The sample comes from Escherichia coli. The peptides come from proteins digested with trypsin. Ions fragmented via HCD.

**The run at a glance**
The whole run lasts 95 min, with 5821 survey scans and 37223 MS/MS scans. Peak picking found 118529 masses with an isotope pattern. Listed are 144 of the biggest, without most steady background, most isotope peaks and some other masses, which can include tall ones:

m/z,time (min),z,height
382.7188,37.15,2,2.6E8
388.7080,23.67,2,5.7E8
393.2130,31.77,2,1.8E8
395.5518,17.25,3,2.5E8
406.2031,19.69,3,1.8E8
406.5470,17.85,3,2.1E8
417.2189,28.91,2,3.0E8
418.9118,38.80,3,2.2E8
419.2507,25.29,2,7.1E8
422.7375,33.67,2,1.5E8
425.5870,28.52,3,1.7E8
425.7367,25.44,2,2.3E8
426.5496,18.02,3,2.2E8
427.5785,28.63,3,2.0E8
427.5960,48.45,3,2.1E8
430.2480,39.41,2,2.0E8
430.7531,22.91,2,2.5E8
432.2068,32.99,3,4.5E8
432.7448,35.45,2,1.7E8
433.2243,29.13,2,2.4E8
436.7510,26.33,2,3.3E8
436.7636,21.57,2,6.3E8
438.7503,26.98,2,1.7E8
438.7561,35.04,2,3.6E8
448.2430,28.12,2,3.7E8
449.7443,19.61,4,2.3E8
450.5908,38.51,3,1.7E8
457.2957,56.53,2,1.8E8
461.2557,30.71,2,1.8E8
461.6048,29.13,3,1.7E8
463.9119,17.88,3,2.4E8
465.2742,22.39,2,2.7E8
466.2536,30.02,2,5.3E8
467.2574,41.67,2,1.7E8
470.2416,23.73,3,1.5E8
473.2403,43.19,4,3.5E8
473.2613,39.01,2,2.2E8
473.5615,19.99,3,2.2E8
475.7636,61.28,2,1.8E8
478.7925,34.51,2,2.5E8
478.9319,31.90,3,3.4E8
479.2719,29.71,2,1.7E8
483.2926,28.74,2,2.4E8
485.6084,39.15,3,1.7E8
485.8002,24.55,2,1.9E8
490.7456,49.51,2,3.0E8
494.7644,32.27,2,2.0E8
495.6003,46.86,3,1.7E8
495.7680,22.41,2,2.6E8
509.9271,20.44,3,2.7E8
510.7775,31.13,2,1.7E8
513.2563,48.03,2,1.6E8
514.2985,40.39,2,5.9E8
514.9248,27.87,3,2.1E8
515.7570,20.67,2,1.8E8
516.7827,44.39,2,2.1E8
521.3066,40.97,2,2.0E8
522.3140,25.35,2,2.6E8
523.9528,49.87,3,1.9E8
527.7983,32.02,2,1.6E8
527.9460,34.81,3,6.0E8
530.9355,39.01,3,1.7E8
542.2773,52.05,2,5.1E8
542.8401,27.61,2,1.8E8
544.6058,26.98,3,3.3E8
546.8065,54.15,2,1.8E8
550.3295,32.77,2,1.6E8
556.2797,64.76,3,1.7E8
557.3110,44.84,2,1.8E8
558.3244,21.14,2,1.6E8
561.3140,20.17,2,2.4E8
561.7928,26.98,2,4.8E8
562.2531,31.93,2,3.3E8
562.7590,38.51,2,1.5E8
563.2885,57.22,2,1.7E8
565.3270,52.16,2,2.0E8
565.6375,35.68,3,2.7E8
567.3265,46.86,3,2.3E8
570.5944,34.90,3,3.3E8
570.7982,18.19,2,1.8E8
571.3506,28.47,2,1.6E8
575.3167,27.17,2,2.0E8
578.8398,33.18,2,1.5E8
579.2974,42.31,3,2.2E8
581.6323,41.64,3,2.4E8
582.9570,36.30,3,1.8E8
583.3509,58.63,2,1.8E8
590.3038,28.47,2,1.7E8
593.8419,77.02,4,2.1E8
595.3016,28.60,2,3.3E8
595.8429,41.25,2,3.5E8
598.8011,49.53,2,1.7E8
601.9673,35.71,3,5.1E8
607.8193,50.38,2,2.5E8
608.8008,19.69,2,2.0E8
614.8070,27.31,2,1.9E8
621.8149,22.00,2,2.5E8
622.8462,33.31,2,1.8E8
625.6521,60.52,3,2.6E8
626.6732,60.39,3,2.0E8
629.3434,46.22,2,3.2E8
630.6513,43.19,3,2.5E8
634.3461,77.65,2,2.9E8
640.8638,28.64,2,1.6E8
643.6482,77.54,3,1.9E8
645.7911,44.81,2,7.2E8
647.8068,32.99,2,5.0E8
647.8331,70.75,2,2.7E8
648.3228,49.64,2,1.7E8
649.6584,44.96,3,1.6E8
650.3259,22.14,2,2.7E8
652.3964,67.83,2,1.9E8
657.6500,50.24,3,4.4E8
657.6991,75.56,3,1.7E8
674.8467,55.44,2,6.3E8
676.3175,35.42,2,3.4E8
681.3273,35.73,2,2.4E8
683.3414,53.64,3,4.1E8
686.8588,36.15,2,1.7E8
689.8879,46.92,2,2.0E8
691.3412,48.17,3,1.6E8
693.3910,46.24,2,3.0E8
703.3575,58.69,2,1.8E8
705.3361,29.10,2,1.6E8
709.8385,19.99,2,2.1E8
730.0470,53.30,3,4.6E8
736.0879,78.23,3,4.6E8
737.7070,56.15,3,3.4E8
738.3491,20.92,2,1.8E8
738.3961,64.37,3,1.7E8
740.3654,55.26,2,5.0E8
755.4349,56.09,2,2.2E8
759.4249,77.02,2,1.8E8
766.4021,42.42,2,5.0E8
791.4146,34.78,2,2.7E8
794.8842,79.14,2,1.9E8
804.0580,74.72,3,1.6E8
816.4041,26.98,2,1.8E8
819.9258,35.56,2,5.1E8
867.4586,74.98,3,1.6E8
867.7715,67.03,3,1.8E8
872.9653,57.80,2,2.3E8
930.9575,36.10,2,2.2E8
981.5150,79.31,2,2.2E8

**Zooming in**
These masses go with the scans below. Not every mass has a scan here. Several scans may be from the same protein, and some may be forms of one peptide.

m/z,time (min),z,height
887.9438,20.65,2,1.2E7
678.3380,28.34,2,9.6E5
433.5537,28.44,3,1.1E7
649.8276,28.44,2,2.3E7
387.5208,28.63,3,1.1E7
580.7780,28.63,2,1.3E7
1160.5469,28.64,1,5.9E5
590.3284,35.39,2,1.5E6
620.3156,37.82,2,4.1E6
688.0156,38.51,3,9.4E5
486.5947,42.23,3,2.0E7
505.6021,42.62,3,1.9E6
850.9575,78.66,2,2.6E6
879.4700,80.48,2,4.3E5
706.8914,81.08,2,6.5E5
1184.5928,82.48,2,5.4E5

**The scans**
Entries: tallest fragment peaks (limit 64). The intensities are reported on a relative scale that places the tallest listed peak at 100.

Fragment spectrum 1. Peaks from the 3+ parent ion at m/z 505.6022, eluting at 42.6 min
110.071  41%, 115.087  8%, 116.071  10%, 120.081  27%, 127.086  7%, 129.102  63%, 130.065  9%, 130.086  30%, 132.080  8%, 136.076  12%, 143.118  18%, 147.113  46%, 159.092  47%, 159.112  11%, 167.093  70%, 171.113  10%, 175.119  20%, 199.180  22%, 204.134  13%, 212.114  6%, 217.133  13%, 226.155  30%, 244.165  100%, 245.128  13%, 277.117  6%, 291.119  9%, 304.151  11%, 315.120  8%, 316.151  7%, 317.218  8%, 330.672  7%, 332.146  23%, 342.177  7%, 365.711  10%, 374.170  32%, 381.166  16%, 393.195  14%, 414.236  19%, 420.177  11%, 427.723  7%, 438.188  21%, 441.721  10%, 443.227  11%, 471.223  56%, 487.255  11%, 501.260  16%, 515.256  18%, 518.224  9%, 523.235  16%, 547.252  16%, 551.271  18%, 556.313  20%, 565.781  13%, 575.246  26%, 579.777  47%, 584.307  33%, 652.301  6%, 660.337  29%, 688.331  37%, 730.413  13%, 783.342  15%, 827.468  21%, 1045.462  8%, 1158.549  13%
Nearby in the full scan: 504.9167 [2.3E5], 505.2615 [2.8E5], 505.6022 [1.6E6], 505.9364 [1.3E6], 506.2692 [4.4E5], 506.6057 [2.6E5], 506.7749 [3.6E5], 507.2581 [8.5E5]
Suggested sequence: [Carbamidomethyl]-LGWHHPPFEIPK
Chance of being right: 60%
Other possibilities: LGWH[Carbamidomethyl]HPPFEIPK - 10%
Too few site-determining ions to place the modification firmly.
Source protein: Transketolase 2 (tktB, P33570), if the peptide is right
Peak annotations (first sequence):
H immonium	110.071
F immonium	120.081
y1-H2O	129.102
y1-NH3	130.086
a1	143.118
y1	147.113
W immonium	159.092
b1	171.113
internal PF-CO	217.133
y2-H2O	226.155
y2	244.165
internal PF	245.128
internal FE	277.117
y6++	365.711
internal PFE	374.170
internal GWH	381.166
b6++	393.195
y7++	414.236
b7++	441.721
internal PPFE	471.223
internal PFEI	487.255
b8++	515.256
internal GWHH	518.224
b4	551.271
b9++	579.777
internal PPFEI	584.307
a5	660.337
b5	688.331
y6	730.413
y7	827.468
b9	1158.549

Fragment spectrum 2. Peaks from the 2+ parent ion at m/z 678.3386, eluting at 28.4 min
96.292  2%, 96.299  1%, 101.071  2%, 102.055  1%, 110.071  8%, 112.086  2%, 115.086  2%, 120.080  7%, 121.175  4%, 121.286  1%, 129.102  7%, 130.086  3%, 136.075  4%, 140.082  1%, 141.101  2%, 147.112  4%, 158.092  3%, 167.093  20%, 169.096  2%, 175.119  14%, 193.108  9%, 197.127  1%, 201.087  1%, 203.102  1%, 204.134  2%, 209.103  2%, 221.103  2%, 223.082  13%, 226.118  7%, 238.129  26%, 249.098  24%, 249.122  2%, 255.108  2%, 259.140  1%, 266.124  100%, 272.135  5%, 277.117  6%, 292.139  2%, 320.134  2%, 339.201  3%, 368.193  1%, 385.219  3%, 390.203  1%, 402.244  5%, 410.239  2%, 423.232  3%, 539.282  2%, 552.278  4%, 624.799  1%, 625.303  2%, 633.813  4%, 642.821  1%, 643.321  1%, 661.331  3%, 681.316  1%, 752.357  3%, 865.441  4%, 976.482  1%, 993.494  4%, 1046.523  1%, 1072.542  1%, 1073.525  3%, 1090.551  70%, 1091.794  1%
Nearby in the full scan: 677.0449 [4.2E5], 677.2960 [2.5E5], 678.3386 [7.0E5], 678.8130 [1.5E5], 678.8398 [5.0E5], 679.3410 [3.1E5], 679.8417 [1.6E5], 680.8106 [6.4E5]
Suggested sequence: AH[Carbamidomethyl]PQLAEEFTR
Chance of being right: 70%
Other possibilities: [Carbamidomethyl]-AHPQLAEEFTR - 5%
Too few site-determining ions to place the modification firmly.
Source protein: Transketolase 2 (tktB, P33570), if the peptide is right
Peak annotations (first sequence):
Q immonium	101.071
E immonium	102.055
H immonium	110.071
R-NH3 immonium	112.086
F immonium	120.080
y1-NH3	158.092
y1	175.119
internal AE	201.087
internal PQ	226.118
a2	238.129
internal FT	249.122
y2-NH3	259.140
b2	266.124
internal EF	277.117
internal H[Carbamidomethyl]P	292.139
internal PQL	339.201
internal PQLA	410.239
y3	423.232
internal PQLAE	539.282
y4	552.278
y10-H2O++	633.813
y10++	642.821
y10++ isotope	643.321
y5	681.316
y6	752.357
y7	865.441
y8-NH3	976.482
y8	993.494
y9-H2O	1072.542
y9-NH3	1073.525
y9	1090.551

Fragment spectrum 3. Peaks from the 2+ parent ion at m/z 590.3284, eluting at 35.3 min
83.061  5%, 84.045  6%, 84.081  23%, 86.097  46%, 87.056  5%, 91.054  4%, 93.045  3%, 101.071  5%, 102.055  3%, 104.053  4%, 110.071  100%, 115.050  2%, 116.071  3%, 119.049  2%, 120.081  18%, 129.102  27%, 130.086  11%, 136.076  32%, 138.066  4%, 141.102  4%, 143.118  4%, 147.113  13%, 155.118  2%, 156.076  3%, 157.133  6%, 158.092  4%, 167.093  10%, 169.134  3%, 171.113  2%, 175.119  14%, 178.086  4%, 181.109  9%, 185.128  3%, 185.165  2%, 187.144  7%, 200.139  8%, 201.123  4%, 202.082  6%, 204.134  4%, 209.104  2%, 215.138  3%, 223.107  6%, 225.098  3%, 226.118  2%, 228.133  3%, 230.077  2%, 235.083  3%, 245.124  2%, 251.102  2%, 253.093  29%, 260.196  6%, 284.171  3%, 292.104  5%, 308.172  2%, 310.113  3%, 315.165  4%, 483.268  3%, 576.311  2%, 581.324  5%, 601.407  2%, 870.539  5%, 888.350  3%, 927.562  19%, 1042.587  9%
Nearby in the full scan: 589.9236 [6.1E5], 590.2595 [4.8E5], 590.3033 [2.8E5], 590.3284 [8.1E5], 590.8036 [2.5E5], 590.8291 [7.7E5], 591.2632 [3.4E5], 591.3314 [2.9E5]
Suggested sequence: HN[Deamidated]GPTALILSR
Chance of being right: 99%
Source protein: Transketolase 2 (tktB, P33570)
Peak annotations:
L/I immonium	86.097
H immonium	110.071
internal AL-CO	157.133
y1-NH3	158.092
y1	175.119
internal AL	185.128
internal LS	201.123
a2	225.098
b2-H2O	235.083
y2-NH3	245.124
b2	253.093
b3-H2O	292.104
b3	310.113
precursor-H2O++	581.324
y5	601.407
y8	870.539
y9	927.562
y10	1042.587

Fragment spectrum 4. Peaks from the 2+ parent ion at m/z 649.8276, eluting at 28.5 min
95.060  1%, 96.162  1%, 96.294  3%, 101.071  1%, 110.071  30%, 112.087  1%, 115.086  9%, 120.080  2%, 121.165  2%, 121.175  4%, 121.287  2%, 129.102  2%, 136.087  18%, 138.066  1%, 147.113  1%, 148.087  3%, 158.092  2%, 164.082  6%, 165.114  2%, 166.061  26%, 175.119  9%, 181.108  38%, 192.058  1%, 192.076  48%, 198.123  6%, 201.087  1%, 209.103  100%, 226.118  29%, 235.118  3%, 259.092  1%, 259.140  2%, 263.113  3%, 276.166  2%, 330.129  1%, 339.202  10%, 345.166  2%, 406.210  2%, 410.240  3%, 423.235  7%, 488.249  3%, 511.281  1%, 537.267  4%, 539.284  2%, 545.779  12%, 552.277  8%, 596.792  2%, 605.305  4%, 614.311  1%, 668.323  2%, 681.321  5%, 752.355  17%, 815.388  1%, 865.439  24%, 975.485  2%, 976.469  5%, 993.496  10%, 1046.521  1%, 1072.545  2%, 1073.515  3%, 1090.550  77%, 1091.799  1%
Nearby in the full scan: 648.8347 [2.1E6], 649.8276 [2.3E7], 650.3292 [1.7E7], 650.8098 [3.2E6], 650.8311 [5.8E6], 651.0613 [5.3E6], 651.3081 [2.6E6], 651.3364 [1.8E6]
Suggested sequence: AHPQLAEEFTR
Chance of being right: 99%
Source protein: Transketolase 2 (tktB, P33570)
Peak annotations:
Q immonium	101.071
H immonium	110.071
R-NH3 immonium	112.087
F immonium	120.080
y1-NH3	158.092
y1	175.119
a2	181.108
internal PQ-CO	198.123
internal AE	201.087
b2	209.103
internal PQ	226.118
internal HP	235.118
internal EE	259.092
y2-NH3	259.140
y2	276.166
internal AEE	330.129
internal PQL	339.202
y3-NH3	406.210
internal PQLA	410.240
y3	423.235
y8-H2O++	488.249
y9-NH3++	537.267
internal PQLAE	539.284
y9++	545.779
y4	552.277
y10-H2O++	605.305
y10++	614.311
internal PQLAEE	668.323
y5	681.321
y6	752.355
y7	865.439
y8-H2O	975.485
y8-NH3	976.469
y8	993.496
y9-H2O	1072.545
y9-NH3	1073.515
y9	1090.550

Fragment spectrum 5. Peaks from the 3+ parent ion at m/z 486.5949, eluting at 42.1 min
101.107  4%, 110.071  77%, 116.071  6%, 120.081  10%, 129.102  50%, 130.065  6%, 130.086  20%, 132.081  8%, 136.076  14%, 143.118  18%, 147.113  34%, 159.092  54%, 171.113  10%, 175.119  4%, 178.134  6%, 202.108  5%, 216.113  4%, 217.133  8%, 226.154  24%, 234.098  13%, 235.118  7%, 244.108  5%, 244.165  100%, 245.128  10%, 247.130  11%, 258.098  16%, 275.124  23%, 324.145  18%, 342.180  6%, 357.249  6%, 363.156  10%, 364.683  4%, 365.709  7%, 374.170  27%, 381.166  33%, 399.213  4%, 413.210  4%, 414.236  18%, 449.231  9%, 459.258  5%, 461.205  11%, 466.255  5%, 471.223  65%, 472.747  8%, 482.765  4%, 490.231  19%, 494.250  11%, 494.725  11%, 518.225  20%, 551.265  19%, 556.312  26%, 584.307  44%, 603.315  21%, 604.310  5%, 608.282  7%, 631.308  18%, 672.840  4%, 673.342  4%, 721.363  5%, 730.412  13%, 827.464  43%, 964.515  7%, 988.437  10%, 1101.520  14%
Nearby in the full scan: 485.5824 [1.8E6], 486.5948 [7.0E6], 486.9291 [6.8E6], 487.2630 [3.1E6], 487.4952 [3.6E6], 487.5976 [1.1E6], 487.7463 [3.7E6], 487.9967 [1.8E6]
Suggested sequence: LGWHHPPFEIPK
Chance of being right: 99%
Source protein: Transketolase 2 (tktB, P33570)
Peak annotations:
K immonium	101.107
H immonium	110.071
F immonium	120.081
y1-H2O	129.102
y1-NH3	130.086
a2	143.118
y1	147.113
W immonium	159.092
b2	171.113
internal GW-CO	216.113
internal PF-CO	217.133
y2-H2O	226.154
internal HP	235.118
internal GW	244.108
y2	244.165
internal PF	245.128
internal HH-CO	247.130
internal HH	275.124
internal WH	324.145
internal PPF	342.180
y3	357.249
b6++	364.683
y6++	365.709
internal PFE	374.170
internal GWH	381.166
b7++	413.210
y7++	414.236
internal WHH	461.205
a4	466.255
internal PPFE	471.223
y8++	482.765
b4	494.250
internal GWHH	518.225
b9++	551.265
internal PPFEI	584.307
a5	603.315
b5	631.308
y11++	672.840
y11++ isotope	673.342
y6	730.412
y7	827.464
y8	964.515
b9	1101.520

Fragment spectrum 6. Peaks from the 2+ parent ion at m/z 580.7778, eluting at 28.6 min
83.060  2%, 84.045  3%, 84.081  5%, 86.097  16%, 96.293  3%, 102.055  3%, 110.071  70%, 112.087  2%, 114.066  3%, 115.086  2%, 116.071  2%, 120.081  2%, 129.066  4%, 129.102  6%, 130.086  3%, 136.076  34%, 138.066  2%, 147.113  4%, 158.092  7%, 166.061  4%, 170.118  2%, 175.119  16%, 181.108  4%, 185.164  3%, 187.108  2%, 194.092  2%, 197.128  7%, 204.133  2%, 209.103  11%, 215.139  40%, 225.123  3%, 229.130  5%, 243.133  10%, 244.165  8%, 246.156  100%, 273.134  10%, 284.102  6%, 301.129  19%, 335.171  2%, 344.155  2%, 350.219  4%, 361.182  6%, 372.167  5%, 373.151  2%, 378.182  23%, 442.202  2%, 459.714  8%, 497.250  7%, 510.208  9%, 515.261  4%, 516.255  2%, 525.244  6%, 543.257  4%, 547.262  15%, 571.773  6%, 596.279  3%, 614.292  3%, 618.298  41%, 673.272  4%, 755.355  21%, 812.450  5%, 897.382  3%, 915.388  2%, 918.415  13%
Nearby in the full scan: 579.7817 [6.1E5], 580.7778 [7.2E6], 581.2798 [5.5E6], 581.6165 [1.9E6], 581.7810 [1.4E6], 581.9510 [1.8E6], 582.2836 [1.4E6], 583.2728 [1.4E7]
Suggested sequence: EIYHAWDAR
Chance of being right: 99%
Source protein: Transketolase 2 (tktB, P33570)
Peak annotations:
E-H2O immonium	84.045
L/I immonium	86.097
a1	102.055
H immonium	110.071
R-NH3 immonium	112.087
Y immonium	136.076
y1-NH3	158.092
y1	175.119
internal HA-CO	181.108
internal HA	209.103
a2	215.139
b2-H2O	225.123
y2-NH3	229.130
b2	243.133
y2	246.156
internal YH-CO	273.134
internal YH	301.129
y3-NH3	344.155
y3	361.182
internal YHA	372.167
internal AWD	373.151
y6++	378.182
y7++	459.714
internal HAWD	510.208
a4	515.261
y8++	516.255
b4-H2O	525.244
b4	543.257
y4	547.262
precursor-H2O++	571.773
b5-H2O	596.279
b5	614.292
y5	618.298
y6	755.355
b7-H2O	897.382
y7	918.415

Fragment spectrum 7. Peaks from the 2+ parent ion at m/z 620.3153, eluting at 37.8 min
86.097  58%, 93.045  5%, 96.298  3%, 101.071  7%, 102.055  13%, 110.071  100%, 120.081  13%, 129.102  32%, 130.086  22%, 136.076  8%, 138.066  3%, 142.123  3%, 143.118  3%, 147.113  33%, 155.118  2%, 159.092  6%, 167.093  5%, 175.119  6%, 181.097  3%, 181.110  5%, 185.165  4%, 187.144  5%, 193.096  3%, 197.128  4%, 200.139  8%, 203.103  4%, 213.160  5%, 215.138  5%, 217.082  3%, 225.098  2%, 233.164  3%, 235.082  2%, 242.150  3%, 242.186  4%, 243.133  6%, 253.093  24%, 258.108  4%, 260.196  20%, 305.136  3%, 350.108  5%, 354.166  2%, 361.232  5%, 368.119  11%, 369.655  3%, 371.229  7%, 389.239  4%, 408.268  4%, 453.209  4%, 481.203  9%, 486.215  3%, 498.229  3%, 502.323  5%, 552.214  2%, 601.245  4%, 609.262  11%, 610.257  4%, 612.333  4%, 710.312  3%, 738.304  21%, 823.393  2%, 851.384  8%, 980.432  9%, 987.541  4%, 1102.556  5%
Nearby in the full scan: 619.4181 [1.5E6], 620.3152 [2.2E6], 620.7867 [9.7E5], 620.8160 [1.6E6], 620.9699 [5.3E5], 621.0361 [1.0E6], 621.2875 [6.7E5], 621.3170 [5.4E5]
Suggested sequence: HDDLQELELK
Chance of being right: 99%
Source protein: 3-demethoxyubiquinol 3-hydroxylase (ubiF, P75728)
Peak annotations:
L/I immonium	86.097
Q immonium	101.071
E immonium	102.055
H immonium	110.071
y1-H2O	129.102
y1-NH3	130.086
y1	147.113
internal EL-CO	215.138
a2	225.098
b2-H2O	235.082
internal LQ	242.150
y2-H2O	242.186
internal EL	243.133
b2	253.093
internal QE	258.108
y2	260.196
b5++	305.136
b3-H2O	350.108
b3	368.119
b6++	369.655
y3-H2O	371.229
y3	389.239
a4	453.209
b4	481.203
internal DLQE	486.215
y4	502.323
b5	609.262
a6	710.312
b6	738.304
a7	823.393
b7	851.384
b8	980.432
y8	987.541
y9	1102.556

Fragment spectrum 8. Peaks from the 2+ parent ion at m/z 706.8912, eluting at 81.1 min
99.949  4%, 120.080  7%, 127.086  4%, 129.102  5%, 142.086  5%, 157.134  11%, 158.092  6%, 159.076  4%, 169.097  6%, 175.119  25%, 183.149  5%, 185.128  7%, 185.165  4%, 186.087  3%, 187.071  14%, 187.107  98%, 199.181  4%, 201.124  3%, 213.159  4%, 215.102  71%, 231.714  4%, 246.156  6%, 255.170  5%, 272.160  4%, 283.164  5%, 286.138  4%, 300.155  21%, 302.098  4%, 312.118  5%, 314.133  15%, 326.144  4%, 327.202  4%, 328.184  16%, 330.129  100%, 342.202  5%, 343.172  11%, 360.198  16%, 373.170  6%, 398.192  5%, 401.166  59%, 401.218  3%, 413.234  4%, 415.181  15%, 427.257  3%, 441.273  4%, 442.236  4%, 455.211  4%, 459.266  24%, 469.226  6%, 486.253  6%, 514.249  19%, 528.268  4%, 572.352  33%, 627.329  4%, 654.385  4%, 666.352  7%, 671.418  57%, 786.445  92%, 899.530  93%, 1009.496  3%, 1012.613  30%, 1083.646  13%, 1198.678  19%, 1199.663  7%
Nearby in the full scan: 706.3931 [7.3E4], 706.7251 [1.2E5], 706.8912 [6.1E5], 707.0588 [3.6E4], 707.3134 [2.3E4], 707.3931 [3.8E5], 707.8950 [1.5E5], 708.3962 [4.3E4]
Suggested sequence: DVDALIDVLVNAR
Chance of being right: 99%
Source protein: 3-demethoxyubiquinol 3-hydroxylase (ubiF, P75728)
Peak annotations:
internal AL-CO	157.134
y1-NH3	158.092
internal DA-CO	159.076
y1	175.119
internal AL	185.128
internal VL-CO	185.165
internal NA	186.087
internal DA	187.071
a2	187.107
internal VL	213.159
b2	215.102
y2	246.156
internal VDA	286.138
internal DAL	300.155
b3-H2O	312.118
internal LVN	327.202
internal IDV	328.184
b3	330.129
internal LID	342.202
y3-NH3	343.172
y3	360.198
a4	373.170
b4	401.166
internal DVLV	427.257
internal LIDV	441.273
y4-NH3	442.236
y4	459.266
a5	486.253
b5	514.249
y5	572.352
b6	627.329
y6	671.418
y7	786.445
y8	899.530
y9	1012.613
y10	1083.646
y11	1198.678

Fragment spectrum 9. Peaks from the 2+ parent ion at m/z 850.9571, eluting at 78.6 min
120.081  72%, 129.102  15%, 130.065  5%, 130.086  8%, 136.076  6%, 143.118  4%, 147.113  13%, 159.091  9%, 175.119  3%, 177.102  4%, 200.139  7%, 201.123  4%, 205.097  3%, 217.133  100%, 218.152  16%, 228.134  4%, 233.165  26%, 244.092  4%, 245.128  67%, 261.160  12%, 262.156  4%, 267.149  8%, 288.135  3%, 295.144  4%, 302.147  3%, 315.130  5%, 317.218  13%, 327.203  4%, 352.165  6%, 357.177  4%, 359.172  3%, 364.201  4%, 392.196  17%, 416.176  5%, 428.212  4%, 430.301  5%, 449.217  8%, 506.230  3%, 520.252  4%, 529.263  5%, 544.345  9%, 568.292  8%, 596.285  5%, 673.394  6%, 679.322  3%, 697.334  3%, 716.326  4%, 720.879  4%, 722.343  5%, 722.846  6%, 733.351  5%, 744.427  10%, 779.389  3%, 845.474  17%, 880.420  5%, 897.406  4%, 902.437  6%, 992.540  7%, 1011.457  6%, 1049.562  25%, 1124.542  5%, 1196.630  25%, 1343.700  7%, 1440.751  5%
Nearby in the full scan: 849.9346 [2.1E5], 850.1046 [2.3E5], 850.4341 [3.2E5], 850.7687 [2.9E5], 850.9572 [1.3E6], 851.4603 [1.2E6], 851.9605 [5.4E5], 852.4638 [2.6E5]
Suggested sequence: LFPFFGFTAENIVAK
Chance of being right: 99%
Source protein: Transketolase 2 (tktB, P33570)
Peak annotations:
F immonium	120.081
y1-H2O	129.102
y1-NH3	130.086
y1	147.113
internal FG-CO	177.102
y2-H2O	200.139
y2-NH3	201.123
internal FG	205.097
internal FP-CO	217.133
y2	218.152
internal NI	228.134
a2	233.165
internal EN	244.092
internal FP	245.128
b2	261.160
internal FF-CO	267.149
internal FF	295.144
internal AEN	315.130
y3	317.218
internal NIV	327.203
internal FFG	352.165
internal ENI	357.177
y7-NH3++	364.201
internal FPF	392.196
internal TAEN	416.176
internal AENI	428.212
y4	430.301
internal PFFG	449.217
y5	544.345
internal PFFGF	596.285
y6	673.394
internal PFFGFT	697.334
y13++	720.879
y7	744.427
y8	845.474
y9	992.540
y10	1049.562
y11	1196.630
y12	1343.700
y13	1440.751

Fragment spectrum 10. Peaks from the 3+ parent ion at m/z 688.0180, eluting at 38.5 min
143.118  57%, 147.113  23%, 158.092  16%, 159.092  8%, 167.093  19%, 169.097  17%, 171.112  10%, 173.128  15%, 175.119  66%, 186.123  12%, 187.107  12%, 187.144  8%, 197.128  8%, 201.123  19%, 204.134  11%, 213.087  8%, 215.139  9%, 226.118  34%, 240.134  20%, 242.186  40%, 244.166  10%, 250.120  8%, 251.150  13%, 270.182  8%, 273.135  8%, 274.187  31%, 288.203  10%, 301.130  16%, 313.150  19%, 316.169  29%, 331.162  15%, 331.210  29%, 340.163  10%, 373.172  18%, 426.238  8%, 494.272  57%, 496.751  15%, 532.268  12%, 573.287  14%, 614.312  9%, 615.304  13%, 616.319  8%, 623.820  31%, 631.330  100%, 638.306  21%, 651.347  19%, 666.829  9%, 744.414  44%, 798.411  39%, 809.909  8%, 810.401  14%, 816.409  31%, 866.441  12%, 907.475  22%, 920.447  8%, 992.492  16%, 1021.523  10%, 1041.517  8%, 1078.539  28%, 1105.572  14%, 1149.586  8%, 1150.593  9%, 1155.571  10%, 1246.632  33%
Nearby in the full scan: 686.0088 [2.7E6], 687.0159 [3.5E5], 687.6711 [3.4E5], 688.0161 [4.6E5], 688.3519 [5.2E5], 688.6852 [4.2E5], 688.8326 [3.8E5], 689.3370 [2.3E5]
Suggested sequence: GSVSLKEDPAGNYIHYGVR
Chance of being right: 99%
Source protein: Transketolase 2 (tktB, P33570)
Peak annotations:
y1-NH3	158.092
internal PA	169.097
internal SL-CO	173.128
y1	175.119
internal SV	187.107
internal SL	201.123
internal DP	213.087
b3-H2O	226.118
internal LK	242.186
internal IH	251.150
internal HY-CO	273.135
y2	274.187
internal HY	301.130
b4-H2O	313.150
y5++	316.169
b4	331.162
y3	331.210
internal PAGN	340.163
internal KED	373.172
b5-H2O	426.238
y4	494.272
y5-NH3	614.312
y11-NH3++	615.304
y11++	623.820
y5	631.330
y6	744.414
b8-H2O	798.411
y14++	809.909
b8	816.409
y15++	866.441
y7	907.475
y8	1021.523
b11	1041.517
y9	1078.539
y10	1149.586
y10 isotope	1150.593
b12	1155.571
y11	1246.632

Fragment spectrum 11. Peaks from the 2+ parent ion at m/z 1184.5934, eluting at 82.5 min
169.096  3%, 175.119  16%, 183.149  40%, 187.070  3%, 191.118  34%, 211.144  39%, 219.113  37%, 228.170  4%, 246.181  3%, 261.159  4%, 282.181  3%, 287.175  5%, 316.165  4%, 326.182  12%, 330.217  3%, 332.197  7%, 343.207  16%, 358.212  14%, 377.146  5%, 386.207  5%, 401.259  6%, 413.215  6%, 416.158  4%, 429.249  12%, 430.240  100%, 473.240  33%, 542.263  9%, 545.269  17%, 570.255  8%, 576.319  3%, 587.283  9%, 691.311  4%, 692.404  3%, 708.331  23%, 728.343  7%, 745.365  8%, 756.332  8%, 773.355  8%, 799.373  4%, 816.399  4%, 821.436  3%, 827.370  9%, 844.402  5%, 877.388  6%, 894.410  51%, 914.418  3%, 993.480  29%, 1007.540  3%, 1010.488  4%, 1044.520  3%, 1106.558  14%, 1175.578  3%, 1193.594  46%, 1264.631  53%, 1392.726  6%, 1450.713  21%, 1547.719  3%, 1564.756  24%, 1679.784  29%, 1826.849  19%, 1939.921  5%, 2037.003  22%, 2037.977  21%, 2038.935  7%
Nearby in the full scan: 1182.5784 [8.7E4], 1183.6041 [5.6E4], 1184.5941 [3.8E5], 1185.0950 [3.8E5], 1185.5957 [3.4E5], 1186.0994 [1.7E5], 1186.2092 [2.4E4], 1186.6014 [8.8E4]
Suggested sequence: AFLPLFDNWASLVWYDSPAR
Chance of being right: 99%
Source protein: 3-demethoxyubiquinol 3-hydroxylase (ubiF, P75728)
Peak annotations:
internal PA	169.096
y1	175.119
internal LP-CO	183.149
a2	191.118
internal LP	211.144
b2	219.113
internal FL	261.159
y3-NH3	326.182
b3	332.197
y3	343.207
internal FLP	358.212
internal FDN	377.146
y4-NH3	413.215
internal DNW	416.158
b4	429.249
y4	430.240
internal PLFD	473.240
y5	545.269
internal PLFDN	587.283
y6-NH3	691.311
y6	708.331
y7-NH3	877.388
y7	894.410
y8	993.480
y17-NH3++	1010.488
y9	1106.558
b10	1175.578
y10	1193.594
y11	1264.631
y12	1450.713
y13-NH3	1547.719
y13	1564.756
y14	1679.784
y15	1826.849
y16	1939.921
y17	2037.003

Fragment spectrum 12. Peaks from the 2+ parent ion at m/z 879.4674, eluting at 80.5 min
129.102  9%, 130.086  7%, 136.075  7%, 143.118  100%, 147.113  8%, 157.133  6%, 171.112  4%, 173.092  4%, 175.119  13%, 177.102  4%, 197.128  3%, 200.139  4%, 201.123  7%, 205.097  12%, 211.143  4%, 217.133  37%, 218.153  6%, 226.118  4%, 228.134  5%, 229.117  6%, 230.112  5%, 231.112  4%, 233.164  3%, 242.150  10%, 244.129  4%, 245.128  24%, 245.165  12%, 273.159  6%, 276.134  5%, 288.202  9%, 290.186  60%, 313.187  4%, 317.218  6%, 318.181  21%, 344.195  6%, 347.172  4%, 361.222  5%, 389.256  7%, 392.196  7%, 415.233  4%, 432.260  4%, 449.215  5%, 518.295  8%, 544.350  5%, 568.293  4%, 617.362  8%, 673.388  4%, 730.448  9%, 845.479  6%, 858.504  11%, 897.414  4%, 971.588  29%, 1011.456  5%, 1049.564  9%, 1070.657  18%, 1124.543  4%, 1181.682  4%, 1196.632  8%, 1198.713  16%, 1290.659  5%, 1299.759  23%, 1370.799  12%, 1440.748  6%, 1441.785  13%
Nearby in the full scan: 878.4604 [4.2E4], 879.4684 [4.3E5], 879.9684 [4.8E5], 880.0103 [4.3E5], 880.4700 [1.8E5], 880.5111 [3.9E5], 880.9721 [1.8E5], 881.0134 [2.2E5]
Compared with scan 9, this peptide measures about 57.02 Da heavier. Shared peaks include scan 9's y2, y3, y5, y6, y8, y10, y11 and y13. Moved by the same mass: scan 9's b2 to 318.181.
Suggested sequence: [Carbamidomethyl]-LFPFFGFTAENIVAK
Chance of being right: 90%
Source protein: Transketolase 2 (tktB, P33570)
Peak annotations:
y1-H2O	129.102
y1-NH3	130.086
a1	143.118
y1	147.113
b1	171.112
y2-H2O	200.139
y2-NH3	201.123
y2	218.153
a2	290.186
y3	317.218
b2	318.181
internal FPF	392.196
b3	415.233
internal PFFG	449.215
y5	544.350
y6	673.388
y8	845.479
y10	1049.564
y11	1196.632
y13	1440.748

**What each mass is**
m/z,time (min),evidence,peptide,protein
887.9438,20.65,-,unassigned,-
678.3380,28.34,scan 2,AH[Carbamidomethyl]PQLAEEFTR (uncertain),"tktB, if the peptide is right"
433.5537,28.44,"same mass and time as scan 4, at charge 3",AHPQLAEEFTR,tktB
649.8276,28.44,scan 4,AHPQLAEEFTR,tktB
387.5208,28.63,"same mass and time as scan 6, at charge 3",EIYHAWDAR,tktB
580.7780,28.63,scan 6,EIYHAWDAR,tktB
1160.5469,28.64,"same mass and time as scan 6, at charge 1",EIYHAWDAR,tktB
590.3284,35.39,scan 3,HN[Deamidated]GPTALILSR,tktB
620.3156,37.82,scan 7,HDDLQELELK,ubiF
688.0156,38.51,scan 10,GSVSLKEDPAGNYIHYGVR,tktB
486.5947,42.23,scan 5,LGWHHPPFEIPK,tktB
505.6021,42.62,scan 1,[Carbamidomethyl]-LGWHHPPFEIPK (uncertain),"tktB, if the peptide is right"
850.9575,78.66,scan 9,LFPFFGFTAENIVAK,tktB
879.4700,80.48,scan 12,[Carbamidomethyl]-LFPFFGFTAENIVAK,tktB
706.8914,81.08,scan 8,DVDALIDVLVNAR,ubiF
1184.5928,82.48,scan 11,AFLPLFDNWASLVWYDSPAR,ubiF

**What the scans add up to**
- Scans 3, 4, 5, 6, 9, 10 and 12: 6 peptides of Transketolase 2 (tktB, P33570). These scans cover residues 276-296, 316-326, 391-409, 509-519 and 643-657 of its 667 residues. Scans 1 and 2 may belong here too.
- Scans 7, 8 and 11: 3 peptides of 3-demethoxyubiquinol 3-hydroxylase (ubiF, P75728). These scans cover residues 142-151, 214-233 and 307-319 of its 391 residues.